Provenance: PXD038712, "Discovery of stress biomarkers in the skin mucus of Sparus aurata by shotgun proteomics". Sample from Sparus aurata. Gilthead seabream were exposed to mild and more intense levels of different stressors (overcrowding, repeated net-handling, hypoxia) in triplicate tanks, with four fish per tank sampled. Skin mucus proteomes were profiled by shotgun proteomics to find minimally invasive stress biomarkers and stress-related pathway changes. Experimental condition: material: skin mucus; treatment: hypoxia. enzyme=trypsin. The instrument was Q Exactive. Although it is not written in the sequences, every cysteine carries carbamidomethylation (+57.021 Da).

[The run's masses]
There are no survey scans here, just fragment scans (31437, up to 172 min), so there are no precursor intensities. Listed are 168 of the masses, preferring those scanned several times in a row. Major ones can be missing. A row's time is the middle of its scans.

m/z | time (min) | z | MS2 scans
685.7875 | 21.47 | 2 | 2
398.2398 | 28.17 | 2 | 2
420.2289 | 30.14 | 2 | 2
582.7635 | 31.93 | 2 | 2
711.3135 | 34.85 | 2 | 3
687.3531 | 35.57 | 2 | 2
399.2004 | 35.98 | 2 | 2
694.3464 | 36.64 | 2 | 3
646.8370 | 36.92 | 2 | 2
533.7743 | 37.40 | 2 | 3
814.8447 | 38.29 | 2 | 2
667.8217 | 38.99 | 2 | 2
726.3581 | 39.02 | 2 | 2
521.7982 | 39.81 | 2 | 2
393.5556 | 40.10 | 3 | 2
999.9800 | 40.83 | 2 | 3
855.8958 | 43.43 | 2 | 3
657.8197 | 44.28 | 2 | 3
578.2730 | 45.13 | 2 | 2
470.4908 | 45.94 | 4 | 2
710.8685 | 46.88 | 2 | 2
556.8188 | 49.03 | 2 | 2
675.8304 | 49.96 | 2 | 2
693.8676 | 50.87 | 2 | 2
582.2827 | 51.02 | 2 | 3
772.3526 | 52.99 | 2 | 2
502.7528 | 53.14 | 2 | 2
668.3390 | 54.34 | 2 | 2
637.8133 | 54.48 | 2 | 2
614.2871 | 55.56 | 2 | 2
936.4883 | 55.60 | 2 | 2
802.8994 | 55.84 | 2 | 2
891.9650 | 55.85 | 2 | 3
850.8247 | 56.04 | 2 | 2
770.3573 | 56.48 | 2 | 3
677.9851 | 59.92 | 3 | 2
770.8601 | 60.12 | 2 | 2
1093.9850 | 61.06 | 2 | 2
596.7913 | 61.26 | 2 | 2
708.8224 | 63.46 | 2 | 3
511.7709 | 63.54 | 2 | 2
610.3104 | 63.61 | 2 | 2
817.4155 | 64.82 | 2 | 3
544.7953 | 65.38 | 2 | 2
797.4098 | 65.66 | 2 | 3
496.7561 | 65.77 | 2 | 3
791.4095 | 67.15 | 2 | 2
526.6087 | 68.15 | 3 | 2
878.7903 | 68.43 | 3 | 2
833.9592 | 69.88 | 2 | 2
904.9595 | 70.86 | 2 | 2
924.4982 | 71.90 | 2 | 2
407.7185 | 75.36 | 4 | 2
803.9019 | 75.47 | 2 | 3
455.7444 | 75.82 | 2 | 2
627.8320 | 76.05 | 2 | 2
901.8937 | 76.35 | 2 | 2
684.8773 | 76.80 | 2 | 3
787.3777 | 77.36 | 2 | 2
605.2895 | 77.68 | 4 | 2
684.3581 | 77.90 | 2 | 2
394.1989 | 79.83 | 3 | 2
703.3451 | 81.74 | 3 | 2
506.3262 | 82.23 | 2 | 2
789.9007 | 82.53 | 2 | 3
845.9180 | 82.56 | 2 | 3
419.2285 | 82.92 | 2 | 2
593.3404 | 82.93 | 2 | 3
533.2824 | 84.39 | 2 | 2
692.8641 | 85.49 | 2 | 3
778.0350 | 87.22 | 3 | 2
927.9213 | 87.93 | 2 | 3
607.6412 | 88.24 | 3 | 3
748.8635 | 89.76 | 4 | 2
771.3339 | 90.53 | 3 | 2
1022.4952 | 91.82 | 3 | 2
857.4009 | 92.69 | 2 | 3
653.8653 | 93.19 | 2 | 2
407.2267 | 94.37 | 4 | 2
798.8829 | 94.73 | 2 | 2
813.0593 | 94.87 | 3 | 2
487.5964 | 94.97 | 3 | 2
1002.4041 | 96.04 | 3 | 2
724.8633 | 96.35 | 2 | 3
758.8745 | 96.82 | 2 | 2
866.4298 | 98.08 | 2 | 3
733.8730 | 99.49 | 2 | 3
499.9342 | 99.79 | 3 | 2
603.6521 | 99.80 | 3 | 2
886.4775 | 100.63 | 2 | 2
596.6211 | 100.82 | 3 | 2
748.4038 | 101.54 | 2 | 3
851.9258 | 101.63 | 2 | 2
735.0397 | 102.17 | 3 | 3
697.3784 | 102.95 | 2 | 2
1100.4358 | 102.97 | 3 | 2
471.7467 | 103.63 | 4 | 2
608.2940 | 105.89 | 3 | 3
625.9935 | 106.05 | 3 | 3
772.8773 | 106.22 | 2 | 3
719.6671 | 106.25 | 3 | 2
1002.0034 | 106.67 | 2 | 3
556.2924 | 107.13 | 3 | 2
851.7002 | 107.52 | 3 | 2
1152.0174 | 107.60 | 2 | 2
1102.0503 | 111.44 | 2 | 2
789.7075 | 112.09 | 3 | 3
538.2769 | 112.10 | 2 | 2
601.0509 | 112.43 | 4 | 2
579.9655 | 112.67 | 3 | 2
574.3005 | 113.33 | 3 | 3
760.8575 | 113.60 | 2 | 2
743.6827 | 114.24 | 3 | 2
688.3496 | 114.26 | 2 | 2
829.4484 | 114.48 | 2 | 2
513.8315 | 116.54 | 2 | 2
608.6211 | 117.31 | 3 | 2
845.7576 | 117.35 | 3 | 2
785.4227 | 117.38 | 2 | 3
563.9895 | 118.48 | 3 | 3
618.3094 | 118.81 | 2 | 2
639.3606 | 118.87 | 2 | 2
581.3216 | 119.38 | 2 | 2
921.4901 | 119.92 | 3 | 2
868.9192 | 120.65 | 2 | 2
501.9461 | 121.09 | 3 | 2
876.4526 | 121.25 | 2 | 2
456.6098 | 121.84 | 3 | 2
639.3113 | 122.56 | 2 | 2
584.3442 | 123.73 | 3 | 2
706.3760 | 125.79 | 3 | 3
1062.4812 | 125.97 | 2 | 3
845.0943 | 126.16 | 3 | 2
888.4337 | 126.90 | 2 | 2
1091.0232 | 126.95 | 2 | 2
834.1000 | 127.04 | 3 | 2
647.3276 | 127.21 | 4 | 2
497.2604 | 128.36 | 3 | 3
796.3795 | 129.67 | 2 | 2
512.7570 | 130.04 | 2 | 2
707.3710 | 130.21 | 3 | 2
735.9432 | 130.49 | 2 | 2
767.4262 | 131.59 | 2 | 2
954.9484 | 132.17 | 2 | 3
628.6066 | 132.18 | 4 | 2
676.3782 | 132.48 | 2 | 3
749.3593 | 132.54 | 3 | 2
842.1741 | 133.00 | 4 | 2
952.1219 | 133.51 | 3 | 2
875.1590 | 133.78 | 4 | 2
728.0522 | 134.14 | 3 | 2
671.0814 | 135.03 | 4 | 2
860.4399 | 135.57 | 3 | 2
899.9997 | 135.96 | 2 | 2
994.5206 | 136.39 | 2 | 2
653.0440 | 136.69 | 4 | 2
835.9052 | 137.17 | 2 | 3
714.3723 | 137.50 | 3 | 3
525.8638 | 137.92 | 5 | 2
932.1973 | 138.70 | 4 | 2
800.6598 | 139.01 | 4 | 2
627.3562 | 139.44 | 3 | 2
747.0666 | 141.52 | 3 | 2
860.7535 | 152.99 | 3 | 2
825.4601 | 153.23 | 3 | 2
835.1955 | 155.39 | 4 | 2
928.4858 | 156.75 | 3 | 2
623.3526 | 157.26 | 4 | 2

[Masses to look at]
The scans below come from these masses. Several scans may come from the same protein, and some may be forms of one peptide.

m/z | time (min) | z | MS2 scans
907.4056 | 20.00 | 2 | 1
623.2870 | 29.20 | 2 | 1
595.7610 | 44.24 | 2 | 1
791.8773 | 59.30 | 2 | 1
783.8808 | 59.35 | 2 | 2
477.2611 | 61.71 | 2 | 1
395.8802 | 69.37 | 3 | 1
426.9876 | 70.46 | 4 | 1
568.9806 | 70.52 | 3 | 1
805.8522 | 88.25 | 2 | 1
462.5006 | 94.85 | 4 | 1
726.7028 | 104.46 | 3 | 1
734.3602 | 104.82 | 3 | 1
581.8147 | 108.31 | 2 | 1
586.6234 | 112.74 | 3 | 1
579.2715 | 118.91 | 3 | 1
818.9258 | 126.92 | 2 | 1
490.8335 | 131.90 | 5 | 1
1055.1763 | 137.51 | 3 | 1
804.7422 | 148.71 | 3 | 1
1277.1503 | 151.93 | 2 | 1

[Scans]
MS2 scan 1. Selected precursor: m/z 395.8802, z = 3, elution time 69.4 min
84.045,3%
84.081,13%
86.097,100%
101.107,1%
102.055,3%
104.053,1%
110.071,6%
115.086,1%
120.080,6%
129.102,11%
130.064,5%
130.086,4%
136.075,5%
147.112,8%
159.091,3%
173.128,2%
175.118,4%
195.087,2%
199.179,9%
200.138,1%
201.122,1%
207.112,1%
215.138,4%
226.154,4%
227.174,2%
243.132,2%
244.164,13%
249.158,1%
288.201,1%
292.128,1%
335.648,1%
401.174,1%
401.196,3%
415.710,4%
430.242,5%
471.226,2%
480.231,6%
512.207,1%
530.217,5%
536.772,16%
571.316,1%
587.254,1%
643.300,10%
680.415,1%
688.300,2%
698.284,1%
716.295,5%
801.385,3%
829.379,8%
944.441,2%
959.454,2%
Proposed sequence: ILEERDWPK (prob. 0.99)
From: Cytosolic phospholipase A2 gamma-like (LOC115595921, A0A671V3Z8)
Marked peaks:
147.11  y1+
244.16  y2+
430.24  y3+
415.71  y6++
959.45  y7+
480.23  y7++
536.77  y8++
227.17  b2+
129.10  y1-H2O+
130.09  y1-NH3+
226.15  y2-H2O+
207.11  y3-NH3++
471.23  y7-H2O++
199.18  a2+
215.14  int. LE-CO
243.13  int. LE
401.17  int. ERD
530.22  int. EERD
587.25  int. ERDW
84.05  Imm-E-H2O
84.08  Imm-K-NH3
86.10  Imm-L/I
101.11  Imm-K
102.06  Imm-E
159.09  Imm-W

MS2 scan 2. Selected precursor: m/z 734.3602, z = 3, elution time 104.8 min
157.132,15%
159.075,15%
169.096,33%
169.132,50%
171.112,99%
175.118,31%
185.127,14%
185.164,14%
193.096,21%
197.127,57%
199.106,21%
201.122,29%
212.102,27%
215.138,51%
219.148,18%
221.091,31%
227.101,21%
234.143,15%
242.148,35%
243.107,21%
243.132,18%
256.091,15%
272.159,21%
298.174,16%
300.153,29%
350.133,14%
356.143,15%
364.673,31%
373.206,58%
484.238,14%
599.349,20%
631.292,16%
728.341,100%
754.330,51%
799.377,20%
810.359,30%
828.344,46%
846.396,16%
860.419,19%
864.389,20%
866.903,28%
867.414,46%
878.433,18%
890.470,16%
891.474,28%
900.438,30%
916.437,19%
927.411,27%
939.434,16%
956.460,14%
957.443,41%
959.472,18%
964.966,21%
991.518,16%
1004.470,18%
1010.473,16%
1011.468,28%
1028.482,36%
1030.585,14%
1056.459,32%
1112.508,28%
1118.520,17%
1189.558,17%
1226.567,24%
Proposed sequence: VDPAFGLESSGIAGTAPEEPEK (prob. 0.90)
From: SWI/SNF related, matrix associated, actin dependent regulator of chromatin subfamily c member 2 (smarcc1a, A0A671UVZ3)
Marked peaks:
373.21  y3+
631.29  y5+
728.34  y6+
364.67  y6++
799.38  y7+
900.44  y8+
957.44  y9+
1028.48  y10+
916.44  b9+
484.24  y4-H2O+
939.43  y9-H2O+
1010.47  y10-H2O+
1011.47  y10-NH3+
242.15  int. GIA
300.15  int. GLE
356.14  int. PEE

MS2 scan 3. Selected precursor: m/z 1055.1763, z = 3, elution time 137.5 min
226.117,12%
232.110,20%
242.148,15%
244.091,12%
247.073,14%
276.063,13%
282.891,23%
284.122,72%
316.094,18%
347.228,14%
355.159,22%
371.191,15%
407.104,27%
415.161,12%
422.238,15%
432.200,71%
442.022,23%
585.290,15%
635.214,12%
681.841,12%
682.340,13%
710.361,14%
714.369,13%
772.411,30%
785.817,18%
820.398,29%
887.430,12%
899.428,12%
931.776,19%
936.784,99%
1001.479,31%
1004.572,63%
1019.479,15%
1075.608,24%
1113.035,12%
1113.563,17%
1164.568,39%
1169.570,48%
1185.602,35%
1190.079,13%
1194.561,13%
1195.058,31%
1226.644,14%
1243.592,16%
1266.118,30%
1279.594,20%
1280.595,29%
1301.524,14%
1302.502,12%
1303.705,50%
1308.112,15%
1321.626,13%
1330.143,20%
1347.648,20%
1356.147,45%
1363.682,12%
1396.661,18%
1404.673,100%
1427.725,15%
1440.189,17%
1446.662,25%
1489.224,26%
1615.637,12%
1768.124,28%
Proposed sequence: not identified

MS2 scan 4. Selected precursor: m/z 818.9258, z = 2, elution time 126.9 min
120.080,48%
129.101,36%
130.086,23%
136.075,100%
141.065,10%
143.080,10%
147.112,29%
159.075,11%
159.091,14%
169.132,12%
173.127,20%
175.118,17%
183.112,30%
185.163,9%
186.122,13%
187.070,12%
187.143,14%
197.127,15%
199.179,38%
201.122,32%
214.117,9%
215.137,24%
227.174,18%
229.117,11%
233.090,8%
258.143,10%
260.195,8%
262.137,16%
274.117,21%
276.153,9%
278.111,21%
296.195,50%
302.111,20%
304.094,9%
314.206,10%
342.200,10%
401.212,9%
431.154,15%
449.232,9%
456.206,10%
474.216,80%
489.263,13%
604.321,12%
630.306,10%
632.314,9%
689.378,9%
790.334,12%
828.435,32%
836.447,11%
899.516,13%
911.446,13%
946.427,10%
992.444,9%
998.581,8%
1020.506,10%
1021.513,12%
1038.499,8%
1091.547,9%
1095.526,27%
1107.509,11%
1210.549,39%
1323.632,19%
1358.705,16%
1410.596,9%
Proposed sequence: VTLLDGSDFSLNVEK (prob. 0.99)
From: Erythrocyte membrane protein band 4.1 like 3 (EPB41L3, A0A671VRW7)
Marked peaks:
147.11  y1+
276.15  y2+
489.26  y4+
689.38  y6+
836.45  y7+
1038.50  y9+
1095.53  y10+
1210.55  y11+
1323.63  y12+
201.12  b2+
314.21  b3+
129.10  y1-H2O+
130.09  y1-NH3+
258.14  y2-H2O+
183.11  b2-H2O+
296.20  b3-H2O+
173.13  a2+
342.20  int. LLD
120.08  Imm-F

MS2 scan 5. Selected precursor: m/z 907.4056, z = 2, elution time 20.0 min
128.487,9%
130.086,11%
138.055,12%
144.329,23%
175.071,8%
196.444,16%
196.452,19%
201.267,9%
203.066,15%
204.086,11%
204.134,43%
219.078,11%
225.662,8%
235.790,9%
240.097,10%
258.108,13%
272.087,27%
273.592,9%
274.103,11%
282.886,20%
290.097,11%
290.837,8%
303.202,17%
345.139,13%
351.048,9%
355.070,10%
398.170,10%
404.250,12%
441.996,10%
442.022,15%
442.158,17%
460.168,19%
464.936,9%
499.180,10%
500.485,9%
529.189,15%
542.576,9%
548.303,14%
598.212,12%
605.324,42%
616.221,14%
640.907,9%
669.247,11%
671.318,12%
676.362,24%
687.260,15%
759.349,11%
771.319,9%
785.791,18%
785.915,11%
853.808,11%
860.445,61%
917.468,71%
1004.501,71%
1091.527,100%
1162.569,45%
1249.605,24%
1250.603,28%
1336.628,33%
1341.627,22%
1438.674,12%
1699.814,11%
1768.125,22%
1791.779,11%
Proposed sequence: DSSSTSSASSGPSAGGSTVGK (prob. 0.99)
From: HECT domain containing 3 (HECTD3, A0A671WIB7)
Marked peaks:
204.13  y2+
303.20  y3+
404.25  y4+
548.30  y6+
605.32  y7+
676.36  y8+
860.45  y10+
917.47  y11+
1004.50  y12+
1091.53  y13+
1162.57  y14+
1249.61  y15+
1336.63  y16+
203.07  b2+
290.10  b3+
130.09  y1-NH3+
272.09  b3-H2O+
460.17  b5-H2O+
175.07  a2+
1250.60  y15+ M+1

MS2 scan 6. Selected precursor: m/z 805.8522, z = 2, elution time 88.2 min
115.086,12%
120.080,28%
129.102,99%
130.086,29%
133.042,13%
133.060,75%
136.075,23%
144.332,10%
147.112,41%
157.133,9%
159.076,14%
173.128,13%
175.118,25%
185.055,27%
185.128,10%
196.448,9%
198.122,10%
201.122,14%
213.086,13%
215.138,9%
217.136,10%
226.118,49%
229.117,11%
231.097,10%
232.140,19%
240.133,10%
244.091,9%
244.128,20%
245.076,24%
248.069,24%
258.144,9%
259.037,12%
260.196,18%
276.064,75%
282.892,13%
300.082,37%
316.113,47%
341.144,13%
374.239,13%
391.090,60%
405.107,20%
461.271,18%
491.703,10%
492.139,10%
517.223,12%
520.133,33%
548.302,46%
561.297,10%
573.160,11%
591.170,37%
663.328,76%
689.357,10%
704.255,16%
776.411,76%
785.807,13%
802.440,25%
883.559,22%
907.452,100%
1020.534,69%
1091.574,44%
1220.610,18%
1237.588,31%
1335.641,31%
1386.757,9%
Proposed sequence: DCDEALMIDSSNIK (prob. 0.99)
From: Translocase of outer mitochondrial membrane 34 (tomm34, A0A671URR4)
Marked peaks:
147.11  y1+
260.20  y2+
374.24  y3+
461.27  y4+
548.30  y5+
663.33  y6+
776.41  y7+
907.45  y8+
1020.53  y9+
1091.57  y10+
1220.61  y11+
1335.64  y12+
276.06  b2+
391.09  b3+
520.13  b4+
591.17  b5+
704.26  b6+
129.10  y1-H2O+
130.09  y1-NH3+
573.16  b5-H2O+
248.07  a2+
492.14  a4+
157.13  int. AL-CO
185.13  int. AL
201.12  int. ID-CO
229.12  int. ID
245.08  int. DE
316.11  int. DEA
405.11  int. CDE
133.04  Imm-C(cam)

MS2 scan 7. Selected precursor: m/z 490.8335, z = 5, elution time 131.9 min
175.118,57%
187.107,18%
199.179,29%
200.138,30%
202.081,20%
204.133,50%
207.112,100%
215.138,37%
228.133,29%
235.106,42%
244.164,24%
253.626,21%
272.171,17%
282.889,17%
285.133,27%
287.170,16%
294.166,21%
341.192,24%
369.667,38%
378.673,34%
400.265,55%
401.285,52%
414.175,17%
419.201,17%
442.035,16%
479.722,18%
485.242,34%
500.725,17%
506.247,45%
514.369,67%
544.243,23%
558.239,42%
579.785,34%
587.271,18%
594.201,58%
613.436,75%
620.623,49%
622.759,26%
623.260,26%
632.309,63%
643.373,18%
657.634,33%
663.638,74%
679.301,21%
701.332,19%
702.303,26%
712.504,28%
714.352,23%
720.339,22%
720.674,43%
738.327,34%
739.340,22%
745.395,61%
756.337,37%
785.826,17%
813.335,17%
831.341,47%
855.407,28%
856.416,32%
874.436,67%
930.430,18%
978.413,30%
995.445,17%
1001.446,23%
Proposed sequence: FSGGLEDVSREDFHELFSGHGK (prob. 0.99)
From: Small RNA binding exonuclease protection factor La (SSB, A0A671YSQ5)
Marked peaks:
204.13  y2+
341.19  y3+
485.24  y5+
632.31  y6+
745.40  y7+
874.44  y8+
506.25  y9++
579.79  y10++
930.43  y16++
620.62  y16+++
663.64  y17+++
701.33  y18+++
720.34  y19+++
739.34  y20+++
235.11  b2+
187.11  y2-NH3+
207.11  a2+
202.08  int. SGG
228.13  int. GGL
414.18  int. FHE
720.67  y19+++ M+1

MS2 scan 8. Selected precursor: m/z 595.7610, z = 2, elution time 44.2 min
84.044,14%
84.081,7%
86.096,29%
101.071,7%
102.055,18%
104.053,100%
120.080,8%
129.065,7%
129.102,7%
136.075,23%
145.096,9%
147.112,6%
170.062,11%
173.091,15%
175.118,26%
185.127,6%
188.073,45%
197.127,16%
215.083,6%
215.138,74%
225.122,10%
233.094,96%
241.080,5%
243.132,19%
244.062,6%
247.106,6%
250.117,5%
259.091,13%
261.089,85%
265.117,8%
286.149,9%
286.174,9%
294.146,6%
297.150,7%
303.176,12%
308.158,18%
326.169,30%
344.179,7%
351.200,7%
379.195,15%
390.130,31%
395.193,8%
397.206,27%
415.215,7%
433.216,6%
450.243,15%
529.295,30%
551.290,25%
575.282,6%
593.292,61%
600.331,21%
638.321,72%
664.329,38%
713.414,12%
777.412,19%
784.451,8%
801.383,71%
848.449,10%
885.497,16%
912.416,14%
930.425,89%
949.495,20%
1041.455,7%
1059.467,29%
Proposed sequence: MEEYSTFQR (prob. 0.99)
From: Cytosolic phospholipase A2 gamma-like (LOC115595921, A0A671V3Z8)
Marked peaks:
175.12  y1+
303.18  y2+
450.24  y3+
551.29  y4+
638.32  y5+
801.38  y6+
930.43  y7+
1059.47  y8+
261.09  b2+
390.13  b3+
286.15  y2-NH3+
433.22  y3-NH3+
912.42  y7-H2O+
1041.46  y8-H2O+
233.09  a2+
241.08  int. EE-H2O
259.09  int. EE
84.04  Imm-E-H2O
101.07  Imm-Q
102.06  Imm-E
104.05  Imm-M
120.08  Imm-F
136.08  Imm-Y
Likely co-fragmented peptide: EITALAPTTM[Oxidation]K, charge 2, m/z 596.32; its peaks: y1+ 147.11, b2+ 243.13, y2+ 294.15, b3+ 344.18, y3+ 395.19, b4+ 415.22, y5+ 593.29, y6+ 664.33, y7+ 777.41, y8+ 848.45, y9+ 949.50

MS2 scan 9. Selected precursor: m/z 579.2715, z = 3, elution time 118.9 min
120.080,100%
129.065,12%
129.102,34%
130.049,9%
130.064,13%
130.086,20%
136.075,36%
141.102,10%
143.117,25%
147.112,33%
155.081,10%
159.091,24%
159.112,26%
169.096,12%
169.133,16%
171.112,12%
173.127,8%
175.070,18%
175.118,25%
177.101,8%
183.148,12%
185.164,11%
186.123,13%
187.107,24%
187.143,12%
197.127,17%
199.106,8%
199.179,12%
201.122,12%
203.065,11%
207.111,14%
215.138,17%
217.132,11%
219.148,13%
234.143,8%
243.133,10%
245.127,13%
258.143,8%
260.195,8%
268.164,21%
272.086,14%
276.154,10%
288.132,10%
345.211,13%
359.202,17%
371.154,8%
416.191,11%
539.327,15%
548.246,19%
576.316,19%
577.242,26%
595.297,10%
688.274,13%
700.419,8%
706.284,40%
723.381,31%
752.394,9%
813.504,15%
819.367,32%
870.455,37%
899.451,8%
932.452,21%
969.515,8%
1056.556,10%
Proposed sequence: DSSVTWQLLEGDEEK (prob. 0.99)
From: Small RNA binding exonuclease protection factor La (SSB, A0A671YSQ5)
Marked peaks:
147.11  y1+
276.15  y2+
577.24  y5+
706.28  y6+
819.37  y7+
932.45  y8+
203.07  b2+
129.10  y1-H2O+
130.09  y1-NH3+
258.14  y2-H2O+
688.27  y6-H2O+
272.09  b3-H2O+
371.15  b4-H2O+
175.07  a2+
416.19  int. TWQ
159.09  Imm-W
Likely co-fragmented peptide: VSVFFGGMAIK, charge 2, m/z 578.31; its peaks: b2+ 187.11, y2+ 260.20, y6+ 576.32, y7+ 723.38, y8+ 870.46, y9+ 969.52

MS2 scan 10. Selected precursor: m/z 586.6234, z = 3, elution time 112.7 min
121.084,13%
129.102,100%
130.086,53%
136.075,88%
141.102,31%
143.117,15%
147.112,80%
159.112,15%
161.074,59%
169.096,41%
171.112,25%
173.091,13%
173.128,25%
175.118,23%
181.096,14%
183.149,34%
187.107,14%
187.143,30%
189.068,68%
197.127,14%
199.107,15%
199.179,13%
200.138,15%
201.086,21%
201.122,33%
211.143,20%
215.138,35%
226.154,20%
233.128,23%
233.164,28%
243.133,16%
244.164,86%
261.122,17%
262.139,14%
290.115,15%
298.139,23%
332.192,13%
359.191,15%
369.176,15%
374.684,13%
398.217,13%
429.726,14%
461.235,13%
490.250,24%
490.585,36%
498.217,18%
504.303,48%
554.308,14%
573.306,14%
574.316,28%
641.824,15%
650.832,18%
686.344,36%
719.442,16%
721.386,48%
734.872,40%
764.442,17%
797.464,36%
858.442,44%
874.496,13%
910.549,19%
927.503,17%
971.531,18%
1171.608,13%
Proposed sequence: GMTPAEAEIHFLENAK (prob. 0.99)
From: Erythrocyte membrane protein band 4.1 like 3 (EPB41L3, A0A671VRW7)
Marked peaks:
147.11  y1+
332.19  y3+
461.24  y4+
574.32  y5+
721.39  y6+
858.44  y7+
429.73  y7++
971.53  y8+
1171.61  y10+
650.83  y11++
686.34  y12++
734.87  y13++
490.25  y13+++
189.07  b2+
290.12  b3+
129.10  y1-H2O+
130.09  y1-NH3+
200.14  y2-H2O+
201.12  y2-NH3+
641.82  y11-H2O++
161.07  a2+
298.14  int. PAE
369.18  int. PAEA
398.22  int. IHF
498.22  int. PAEAE
490.59  y13+++ M+1

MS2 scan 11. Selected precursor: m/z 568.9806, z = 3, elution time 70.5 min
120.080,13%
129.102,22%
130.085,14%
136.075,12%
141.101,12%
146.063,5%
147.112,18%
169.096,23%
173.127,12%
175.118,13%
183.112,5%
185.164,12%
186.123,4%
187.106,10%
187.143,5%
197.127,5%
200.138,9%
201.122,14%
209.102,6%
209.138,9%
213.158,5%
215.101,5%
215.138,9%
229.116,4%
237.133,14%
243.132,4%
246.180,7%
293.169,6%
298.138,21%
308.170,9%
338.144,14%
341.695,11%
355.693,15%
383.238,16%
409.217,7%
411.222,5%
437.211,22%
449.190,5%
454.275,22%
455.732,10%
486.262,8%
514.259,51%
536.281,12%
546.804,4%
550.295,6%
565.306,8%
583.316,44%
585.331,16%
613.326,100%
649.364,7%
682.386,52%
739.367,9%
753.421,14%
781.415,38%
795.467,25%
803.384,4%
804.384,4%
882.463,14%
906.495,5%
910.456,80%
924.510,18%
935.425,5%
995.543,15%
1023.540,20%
Proposed sequence: VREEVPAELVEAHVK (prob. 0.99)
From: SWI/SNF related, matrix associated, actin dependent regulator of chromatin subfamily c member 2 (smarcc1a, A0A671UVZ3)
Marked peaks:
147.11  y1+
246.18  y2+
383.24  y3+
454.28  y4+
583.32  y5+
682.39  y6+
341.70  y6++
795.47  y7+
924.51  y8+
995.54  y9+
546.80  y10++
514.26  b4+
613.33  b5+
355.69  b6++
781.42  b7+
910.46  b8+
455.73  b8++
1023.54  b9+
129.10  y1-H2O+
130.09  y1-NH3+
565.31  y5-H2O+
906.50  y8-H2O+
120.08  b2-NH3++
486.26  a4+
585.33  a5+
753.42  a7+
882.46  a8+
141.10  int. PA-CO
169.10  int. PA
185.16  int. LV-CO
197.13  int. VP
201.12  int. EV-CO
209.10  int. AH
209.14  int. HV-CO
213.16  int. LV
215.14  int. EL-CO
229.12  int. EV
237.13  int. HV
243.13  int. EL
298.14  int. PAE
308.17  int. AHV
338.14  int. EAH
411.22  int. PAEL
437.21  int. VEAH

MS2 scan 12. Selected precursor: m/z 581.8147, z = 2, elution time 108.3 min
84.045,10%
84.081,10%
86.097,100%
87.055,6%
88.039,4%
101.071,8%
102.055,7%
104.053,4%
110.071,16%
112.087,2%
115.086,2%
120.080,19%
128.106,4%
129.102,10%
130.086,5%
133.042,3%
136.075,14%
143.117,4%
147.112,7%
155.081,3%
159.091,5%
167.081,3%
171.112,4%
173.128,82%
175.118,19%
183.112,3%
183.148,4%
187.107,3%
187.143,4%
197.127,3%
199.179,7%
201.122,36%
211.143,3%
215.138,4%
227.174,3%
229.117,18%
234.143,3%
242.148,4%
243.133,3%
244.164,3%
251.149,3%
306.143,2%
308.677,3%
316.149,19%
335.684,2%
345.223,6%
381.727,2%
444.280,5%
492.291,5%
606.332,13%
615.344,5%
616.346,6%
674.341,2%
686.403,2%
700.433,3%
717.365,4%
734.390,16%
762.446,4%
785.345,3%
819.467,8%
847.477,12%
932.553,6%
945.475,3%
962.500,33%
Proposed sequence: SIDLQNFGLR (prob. 0.99)
From: SWI/SNF related, matrix associated, actin dependent regulator of chromatin subfamily c member 2 (smarcc1a, A0A671UVZ3)
Marked peaks:
175.12  y1+
345.22  y3+
492.29  y4+
606.33  y5+
734.39  y6+
847.48  y7+
962.50  y8+
201.12  b2+
316.15  b3+
717.37  y6-NH3+
945.48  y8-NH3+
183.11  b2-H2O+
173.13  a2+
143.12  int. GL-CO
171.11  int. GL
229.12  int. ID
242.15  int. LQ
84.05  Imm-Q-NH3
86.10  Imm-L/I
87.06  Imm-N
88.04  Imm-D
101.07  Imm-Q
112.09  Imm-R-NH3
120.08  Imm-F

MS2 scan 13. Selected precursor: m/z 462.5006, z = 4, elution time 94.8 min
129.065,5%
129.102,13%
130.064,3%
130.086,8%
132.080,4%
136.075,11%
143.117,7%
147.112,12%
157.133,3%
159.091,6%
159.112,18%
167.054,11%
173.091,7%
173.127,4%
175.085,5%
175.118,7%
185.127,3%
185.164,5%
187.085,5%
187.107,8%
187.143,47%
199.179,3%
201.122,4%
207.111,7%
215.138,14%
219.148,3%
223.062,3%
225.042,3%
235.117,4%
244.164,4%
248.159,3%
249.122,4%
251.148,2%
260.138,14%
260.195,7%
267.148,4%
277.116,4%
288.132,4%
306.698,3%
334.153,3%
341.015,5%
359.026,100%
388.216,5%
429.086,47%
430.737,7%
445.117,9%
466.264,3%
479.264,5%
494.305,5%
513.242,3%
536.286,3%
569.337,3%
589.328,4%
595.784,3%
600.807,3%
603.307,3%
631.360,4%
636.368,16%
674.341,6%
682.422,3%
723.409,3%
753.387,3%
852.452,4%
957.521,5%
Proposed sequence: TLVSVFENPHQTPHIK (prob. 0.99)
From: HECT domain containing 3 (HECTD3, A0A671WIB7)
Marked peaks:
147.11  y1+
260.20  y2+
494.31  y4+
723.41  y6+
430.74  y7++
957.52  y8+
479.26  y8++
536.29  y9++
600.81  y10++
674.34  y11++
215.14  b2+
129.10  y1-H2O+
130.09  y1-NH3+
187.14  a2+

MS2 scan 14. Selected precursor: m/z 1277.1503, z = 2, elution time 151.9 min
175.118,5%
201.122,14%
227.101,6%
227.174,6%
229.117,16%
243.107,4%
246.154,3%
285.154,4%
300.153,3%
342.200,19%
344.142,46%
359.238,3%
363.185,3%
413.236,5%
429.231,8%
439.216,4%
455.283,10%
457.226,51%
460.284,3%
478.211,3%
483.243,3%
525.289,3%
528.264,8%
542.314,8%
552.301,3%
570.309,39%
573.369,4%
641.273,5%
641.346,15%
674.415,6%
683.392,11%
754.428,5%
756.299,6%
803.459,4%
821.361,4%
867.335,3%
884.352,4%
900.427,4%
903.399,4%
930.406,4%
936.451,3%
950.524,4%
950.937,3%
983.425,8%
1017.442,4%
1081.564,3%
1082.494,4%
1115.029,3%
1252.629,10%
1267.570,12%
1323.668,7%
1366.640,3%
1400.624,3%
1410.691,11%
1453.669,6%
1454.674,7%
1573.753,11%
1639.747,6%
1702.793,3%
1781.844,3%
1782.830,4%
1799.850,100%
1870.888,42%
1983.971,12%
Proposed sequence: DIDLLIAPEYSAGNMFETLTLAR (prob. 0.99)
From: Cytosolic phospholipase A2 gamma-like (LOC115595921, A0A671V3Z8)
Marked peaks:
175.12  y1+
246.15  y2+
359.24  y3+
460.28  y4+
573.37  y5+
674.42  y6+
803.46  y7+
950.52  y8+
1081.56  y9+
1252.63  y11+
1323.67  y12+
1410.69  y13+
1573.75  y14+
1702.79  y15+
1799.85  y16+
900.43  y16++
1870.89  y17+
1983.97  y18+
229.12  b2+
344.14  b3+
457.23  b4+
570.31  b5+
683.39  b6+
754.43  b7+
1781.84  y16-H2O+
1782.83  y16-NH3+
439.22  b4-H2O+
552.30  b5-H2O+
201.12  a2+
429.23  a4+
542.31  a5+
227.10  int. PE
227.17  int. LL
243.11  int. AGN
342.20  int. IDL
455.28  int. IDLL
Likely co-fragmented peptide: SPNSLHYMSPDGLNQYLSALWSVGQVVQDYDTDK, charge 3, m/z 1276.60; its peaks: y3+ 363.19, y4+ 478.21, y5+ 641.27, y6+ 756.30, y7+ 884.35, b8+ 930.41, y8+ 983.43, b9+ 1017.44, y9+ 1082.49, y11+ 1267.57, y12+ 1366.64, y13+ 1453.67, y14+ 1639.75

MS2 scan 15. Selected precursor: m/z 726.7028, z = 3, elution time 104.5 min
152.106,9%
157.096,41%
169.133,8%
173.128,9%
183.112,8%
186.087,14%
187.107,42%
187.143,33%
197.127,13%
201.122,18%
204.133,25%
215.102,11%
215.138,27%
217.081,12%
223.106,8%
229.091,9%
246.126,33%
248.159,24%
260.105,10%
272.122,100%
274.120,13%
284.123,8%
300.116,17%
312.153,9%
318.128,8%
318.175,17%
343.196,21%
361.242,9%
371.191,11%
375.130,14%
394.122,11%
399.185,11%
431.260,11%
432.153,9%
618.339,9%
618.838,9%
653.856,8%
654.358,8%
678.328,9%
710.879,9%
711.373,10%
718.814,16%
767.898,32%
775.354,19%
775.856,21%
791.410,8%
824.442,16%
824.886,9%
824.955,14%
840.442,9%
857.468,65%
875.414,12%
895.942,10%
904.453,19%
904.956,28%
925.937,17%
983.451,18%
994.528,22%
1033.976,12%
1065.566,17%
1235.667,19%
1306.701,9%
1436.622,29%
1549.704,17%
Proposed sequence: GVDVCINNAGLAHPESLLNGK (prob. 0.99)
From: Dehydrogenase/reductase SDR family member 11 (LOC115595683, A0A671TDC0)
Marked peaks:
204.13  y2+
318.18  y3+
431.26  y4+
857.47  y8+
994.53  y9+
1065.57  y10+
1235.67  y12+
618.34  y12++
1306.70  y13+
653.86  y13++
710.88  y14++
767.90  y15++
824.44  y16++
904.45  y17++
157.10  b2+
272.12  b3+
371.19  b4+
187.11  y2-NH3+
840.44  y8-NH3+
895.94  y17-NH3++
343.20  a4+
173.13  int. SL-CO
183.11  int. SL-H2O
186.09  int. NA
201.12  int. SL
215.10  int. VD
217.08  int. ES
229.09  int. NN
246.13  int. CI-CO
260.11  int. VC
274.12  int. CI
375.13  int. DVC
618.84  y12++ M+1
654.36  y13++ M+1
904.96  y17++ M+1

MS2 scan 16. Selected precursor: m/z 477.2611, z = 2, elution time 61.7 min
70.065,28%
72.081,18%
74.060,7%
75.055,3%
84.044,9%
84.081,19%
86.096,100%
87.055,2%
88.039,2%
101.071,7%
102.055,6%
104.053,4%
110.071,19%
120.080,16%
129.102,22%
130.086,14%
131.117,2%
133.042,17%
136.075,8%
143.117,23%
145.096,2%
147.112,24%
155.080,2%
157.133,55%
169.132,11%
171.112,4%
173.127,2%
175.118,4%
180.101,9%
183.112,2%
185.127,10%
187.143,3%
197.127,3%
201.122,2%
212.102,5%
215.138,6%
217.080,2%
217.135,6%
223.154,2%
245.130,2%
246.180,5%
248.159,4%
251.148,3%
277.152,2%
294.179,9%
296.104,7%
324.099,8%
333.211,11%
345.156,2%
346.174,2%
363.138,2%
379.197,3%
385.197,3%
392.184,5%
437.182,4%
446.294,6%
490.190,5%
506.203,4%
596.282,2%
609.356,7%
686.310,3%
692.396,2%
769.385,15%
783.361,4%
Proposed sequence: ALCYLSVK (prob. 0.99)
From: Translocase of outer mitochondrial membrane 34 (tomm34, A0A671URR4)
Marked peaks:
147.11  y1+
246.18  y2+
333.21  y3+
446.29  y4+
609.36  y5+
769.39  y6+
385.20  y6++
185.13  b2+
345.16  b3+
129.10  y1-H2O+
130.09  y1-NH3+
215.14  y4-NH3++
157.13  a2+
173.13  int. LS-CO
183.11  int. LS-H2O
201.12  int. LS
277.15  int. YL
296.10  int. CY-CO
324.10  int. CY
437.18  int. LCY
72.08  Imm-V
84.08  Imm-K-NH3
86.10  Imm-L/I
133.04  Imm-C(cam)
136.08  Imm-Y

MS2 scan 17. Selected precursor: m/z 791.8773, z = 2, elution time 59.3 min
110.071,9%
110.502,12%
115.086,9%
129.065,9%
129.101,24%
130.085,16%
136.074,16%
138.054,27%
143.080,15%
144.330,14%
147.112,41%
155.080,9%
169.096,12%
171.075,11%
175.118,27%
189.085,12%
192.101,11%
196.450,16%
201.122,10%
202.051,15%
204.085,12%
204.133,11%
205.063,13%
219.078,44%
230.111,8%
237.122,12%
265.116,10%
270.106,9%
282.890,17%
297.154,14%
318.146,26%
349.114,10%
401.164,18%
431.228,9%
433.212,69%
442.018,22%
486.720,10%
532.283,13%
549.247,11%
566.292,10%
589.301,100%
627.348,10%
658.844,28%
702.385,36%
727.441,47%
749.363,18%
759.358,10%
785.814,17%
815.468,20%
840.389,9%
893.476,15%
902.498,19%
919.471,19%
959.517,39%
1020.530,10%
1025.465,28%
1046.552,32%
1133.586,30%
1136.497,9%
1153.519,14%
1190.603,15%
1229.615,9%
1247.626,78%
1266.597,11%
Proposed sequence: TSM[Oxidation]GGSSGSLIGVGGGSR (prob. 0.99)
From: Keratin, type I cytoskeletal 13-like (LOC115575999, A0A671WD09) (or a close relative)
Marked peaks:
175.12  y1+
433.21  y5+
532.28  y6+
589.30  y7+
702.39  y8+
815.47  y9+
902.50  y10+
959.52  y11+
1046.55  y12+
1133.59  y13+
1190.60  y14+
1247.63  y15+
189.09  b2+
1229.62  y15-H2O+
171.08  b2-H2O+
349.11  int. SM[Oxidation]GG
Likely co-fragmented peptide: AM[Oxidation]VLQGQCQEYLK, charge 2, m/z 792.38; its peaks: y1+ 147.11, b2+ 219.08, b3+ 318.15, b4+ 431.23, y6+ 840.39, y8+ 1025.47, y9+ 1153.52

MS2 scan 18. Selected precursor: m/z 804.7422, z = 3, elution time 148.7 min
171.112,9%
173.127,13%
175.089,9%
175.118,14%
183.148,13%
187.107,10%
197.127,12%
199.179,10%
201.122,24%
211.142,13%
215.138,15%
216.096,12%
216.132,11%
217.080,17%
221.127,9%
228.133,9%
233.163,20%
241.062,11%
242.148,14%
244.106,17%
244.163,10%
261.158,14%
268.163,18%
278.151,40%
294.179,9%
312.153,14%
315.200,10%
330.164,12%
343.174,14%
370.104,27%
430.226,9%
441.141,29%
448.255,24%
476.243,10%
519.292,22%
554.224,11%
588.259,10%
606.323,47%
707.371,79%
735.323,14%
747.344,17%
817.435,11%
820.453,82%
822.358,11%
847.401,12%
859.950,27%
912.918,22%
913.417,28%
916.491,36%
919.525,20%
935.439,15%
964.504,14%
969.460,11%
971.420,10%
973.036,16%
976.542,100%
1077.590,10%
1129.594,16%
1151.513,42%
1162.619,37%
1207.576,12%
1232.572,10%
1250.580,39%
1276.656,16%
Proposed sequence: SKEENFSLTDVWGVLTSAGIMK (prob. 0.99)
From: Cytosolic phospholipase A2 gamma-like (LOC115595921, A0A671V3Z8)
Marked peaks:
278.15  y2+
448.26  y4+
519.29  y5+
606.32  y6+
707.37  y7+
820.45  y8+
919.53  y9+
976.54  y10+
1162.62  y11+
216.13  b2+
588.26  b5+
735.32  b6+
822.36  b7+
935.44  b8+
1151.51  b10+
1250.58  b11+
747.34  b13++
1232.57  b11-H2O+
171.11  int. GI
173.13  int. SL-CO
197.13  int. LT-H2O
201.12  int. SL
215.14  int. LT
216.10  int. SAG
217.08  int. TD
242.15  int. AGI
244.11  int. WG
312.15  int. LTD-H2O
330.16  int. LTD
343.17  int. VWG

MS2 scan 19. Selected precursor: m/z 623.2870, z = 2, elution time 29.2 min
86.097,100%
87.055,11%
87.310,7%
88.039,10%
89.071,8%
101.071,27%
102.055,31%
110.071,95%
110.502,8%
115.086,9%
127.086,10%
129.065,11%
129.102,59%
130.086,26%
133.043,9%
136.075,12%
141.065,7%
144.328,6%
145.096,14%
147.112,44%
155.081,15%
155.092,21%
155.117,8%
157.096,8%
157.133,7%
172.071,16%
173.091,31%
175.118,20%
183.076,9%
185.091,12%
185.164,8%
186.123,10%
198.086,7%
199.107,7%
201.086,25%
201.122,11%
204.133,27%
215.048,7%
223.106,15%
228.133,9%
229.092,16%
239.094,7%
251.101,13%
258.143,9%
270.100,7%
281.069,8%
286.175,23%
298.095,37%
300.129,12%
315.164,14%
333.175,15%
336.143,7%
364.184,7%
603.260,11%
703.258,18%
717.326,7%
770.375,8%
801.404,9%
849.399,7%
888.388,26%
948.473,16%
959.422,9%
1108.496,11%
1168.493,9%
Proposed sequence: HCFSNGPIEGK (prob. 0.99)
From: Cytosolic phospholipase A2 gamma-like (LOC115595921, A0A671V3Z8)
Marked peaks:
147.11  y1+
204.13  y2+
333.18  y3+
801.40  y8+
948.47  y9+
1108.50  y10+
298.10  b2+
703.26  b6+
129.10  y1-H2O+
130.09  y1-NH3+
186.12  y2-H2O+
315.16  y3-H2O+
270.10  a2+
86.10  Imm-L/I
87.06  Imm-N
102.06  Imm-E
110.07  Imm-H
133.04  Imm-C(cam)

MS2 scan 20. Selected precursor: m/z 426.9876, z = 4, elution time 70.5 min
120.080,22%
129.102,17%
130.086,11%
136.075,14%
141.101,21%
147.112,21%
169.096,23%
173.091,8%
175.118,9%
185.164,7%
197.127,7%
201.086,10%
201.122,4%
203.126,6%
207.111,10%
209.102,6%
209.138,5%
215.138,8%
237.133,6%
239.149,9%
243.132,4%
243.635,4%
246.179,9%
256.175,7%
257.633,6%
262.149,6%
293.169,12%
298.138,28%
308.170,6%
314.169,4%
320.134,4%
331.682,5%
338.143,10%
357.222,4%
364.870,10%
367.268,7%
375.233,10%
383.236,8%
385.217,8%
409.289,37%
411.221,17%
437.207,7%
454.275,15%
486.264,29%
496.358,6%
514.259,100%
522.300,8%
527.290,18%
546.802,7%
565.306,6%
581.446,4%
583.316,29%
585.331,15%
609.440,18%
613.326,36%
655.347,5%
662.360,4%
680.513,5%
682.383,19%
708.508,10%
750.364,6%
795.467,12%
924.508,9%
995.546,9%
Same neutral mass as scan 11, in a different charge state and at about the same time. Recurring here: that scan's y3+, y4+, y5+, y6+, y7+, y8+, y9+ and y10++.
Proposed sequence: VREEVPAELVEAHVK (prob. 0.99)
From: SWI/SNF related, matrix associated, actin dependent regulator of chromatin subfamily c member 2 (smarcc1a, A0A671UVZ3)
Marked peaks:
147.11  y1+
246.18  y2+
383.24  y3+
454.28  y4+
583.32  y5+
682.38  y6+
795.47  y7+
924.51  y8+
995.55  y9+
546.80  y10++
364.87  y10+++
256.18  b2+
385.22  b3+
514.26  b4+
257.63  b4++
613.33  b5+
129.10  y1-H2O+
130.09  y1-NH3+
565.31  y5-H2O+
239.15  b2-NH3+
120.08  b2-NH3++
357.22  a3+
486.26  a4+
585.33  a5+
141.10  int. PA-CO
169.10  int. PA
173.09  int. AE-CO
197.13  int. VP
201.09  int. AE
209.10  int. AH
209.14  int. HV-CO
215.14  int. EL-CO
237.13  int. HV
243.13  int. EL
298.14  int. PAE
308.17  int. AHV
314.17  int. AEL
320.13  int. EAH-H2O
338.14  int. EAH
411.22  int. PAEL

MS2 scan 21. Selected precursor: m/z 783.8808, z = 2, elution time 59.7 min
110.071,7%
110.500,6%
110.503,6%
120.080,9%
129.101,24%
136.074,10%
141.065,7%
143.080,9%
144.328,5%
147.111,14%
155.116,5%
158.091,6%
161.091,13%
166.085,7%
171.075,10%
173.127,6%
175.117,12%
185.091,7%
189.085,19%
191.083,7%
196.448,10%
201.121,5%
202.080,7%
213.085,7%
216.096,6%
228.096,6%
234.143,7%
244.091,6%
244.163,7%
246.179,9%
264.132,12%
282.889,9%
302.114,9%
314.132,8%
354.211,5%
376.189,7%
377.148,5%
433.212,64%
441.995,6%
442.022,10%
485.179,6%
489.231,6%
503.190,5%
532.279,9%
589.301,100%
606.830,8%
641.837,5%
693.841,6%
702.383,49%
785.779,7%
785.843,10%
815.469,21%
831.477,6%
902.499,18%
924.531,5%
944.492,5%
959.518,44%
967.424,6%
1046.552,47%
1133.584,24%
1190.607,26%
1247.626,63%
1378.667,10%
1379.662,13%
Compared with scan 17, the neutral mass is about 15.99 Da lighter. Recurring here: scan 17's y8+, y9+, y10+, y11+, y12+, y13+, y14+ and y15+.
Proposed sequence: TSMGGSSGSLIGVGGGSR (prob. 0.99)
From: Keratin, type I cytoskeletal 13-like (LOC115575999, A0A671WD09) (or a close relative)
Marked peaks:
175.12  y1+
376.19  y4+
433.21  y5+
532.28  y6+
589.30  y7+
702.38  y8+
815.47  y9+
902.50  y10+
959.52  y11+
1046.55  y12+
1133.58  y13+
1190.61  y14+
1247.63  y15+
1378.67  y16+
189.09  b2+
377.15  b4+
158.09  y1-NH3+
171.08  b2-H2O+
302.11  b3-H2O+
503.19  b6-H2O+
161.09  a2+
173.13  int. SL-CO
201.12  int. SL
202.08  int. GGS
1379.66  y16+ M+1

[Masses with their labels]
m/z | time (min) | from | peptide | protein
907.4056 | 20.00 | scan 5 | DSSSTSSASSGPSAGGSTVGK | HECTD3
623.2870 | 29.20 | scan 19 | HCFSNGPIEGK | Cytosolic phospholipase A2 gamma-like (A0A671V3Z8)
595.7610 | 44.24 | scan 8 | MEEYSTFQR | Cytosolic phospholipase A2 gamma-like (A0A671V3Z8)
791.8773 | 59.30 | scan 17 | TSM[Oxidation]GGSSGSLIGVGGGSR | Keratin, type I cytoskeletal 13-like (A0A671WD09) (or a close relative)
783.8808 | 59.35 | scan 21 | TSMGGSSGSLIGVGGGSR | Keratin, type I cytoskeletal 13-like (A0A671WD09) (or a close relative)
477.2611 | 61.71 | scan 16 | ALCYLSVK | tomm34
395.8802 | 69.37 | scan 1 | ILEERDWPK | Cytosolic phospholipase A2 gamma-like (A0A671V3Z8)
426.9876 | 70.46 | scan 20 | VREEVPAELVEAHVK | smarcc1a
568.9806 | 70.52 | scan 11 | VREEVPAELVEAHVK | smarcc1a
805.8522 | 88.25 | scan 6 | DCDEALMIDSSNIK | tomm34
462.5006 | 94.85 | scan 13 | TLVSVFENPHQTPHIK | HECTD3
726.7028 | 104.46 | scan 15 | GVDVCINNAGLAHPESLLNGK | Dehydrogenase/reductase SDR family member 11 (A0A671TDC0)
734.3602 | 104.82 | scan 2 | VDPAFGLESSGIAGTAPEEPEK | smarcc1a
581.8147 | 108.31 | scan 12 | SIDLQNFGLR | smarcc1a
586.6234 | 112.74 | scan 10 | GMTPAEAEIHFLENAK | EPB41L3
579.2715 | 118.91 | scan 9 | DSSVTWQLLEGDEEK | SSB
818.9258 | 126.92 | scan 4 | VTLLDGSDFSLNVEK | EPB41L3
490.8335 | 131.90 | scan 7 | FSGGLEDVSREDFHELFSGHGK | SSB
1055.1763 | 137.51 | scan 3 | not assigned | -
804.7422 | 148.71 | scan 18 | SKEENFSLTDVWGVLTSAGIMK | Cytosolic phospholipase A2 gamma-like (A0A671V3Z8)
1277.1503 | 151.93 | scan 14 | DIDLLIAPEYSAGNMFETLTLAR | Cytosolic phospholipase A2 gamma-like (A0A671V3Z8)

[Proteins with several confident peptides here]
- Scans 1, 8, 14, 18 and 19: 5 peptides of Cytosolic phospholipase A2 gamma-like (LOC115595921, A0A671V3Z8). These scans cover residues 163-184, 212-222, 449-471, 488-496 and 531-539 of its 577 residues.
- Scans 2, 11, 12 and 20: 3 peptides of SWI/SNF related, matrix associated, actin dependent regulator of chromatin subfamily c member 2 (smarcc1a, A0A671UVZ3). These scans cover residues 588-597, 719-733 and 745-766 of its 1138 residues.
- Scans 4 and 10: 2 peptides of Erythrocyte membrane protein band 4.1 like 3 (EPB41L3, A0A671VRW7). These scans cover residues 86-100 and 248-263 of its 1186 residues.
- Scans 5 and 13: 2 peptides of HECT domain containing 3 (HECTD3, A0A671WIB7). These scans cover residues 48-84 of its 856 residues.
- Scans 6 and 16: 2 peptides of Translocase of outer mitochondrial membrane 34 (tomm34, A0A671URR4). These scans cover residues 242-249 and 257-270 of its 316 residues.
- Scans 7 and 9: 2 peptides of Small RNA binding exonuclease protection factor La (SSB, A0A671YSQ5). These scans cover residues 236-257 and 297-311 of its 392 residues.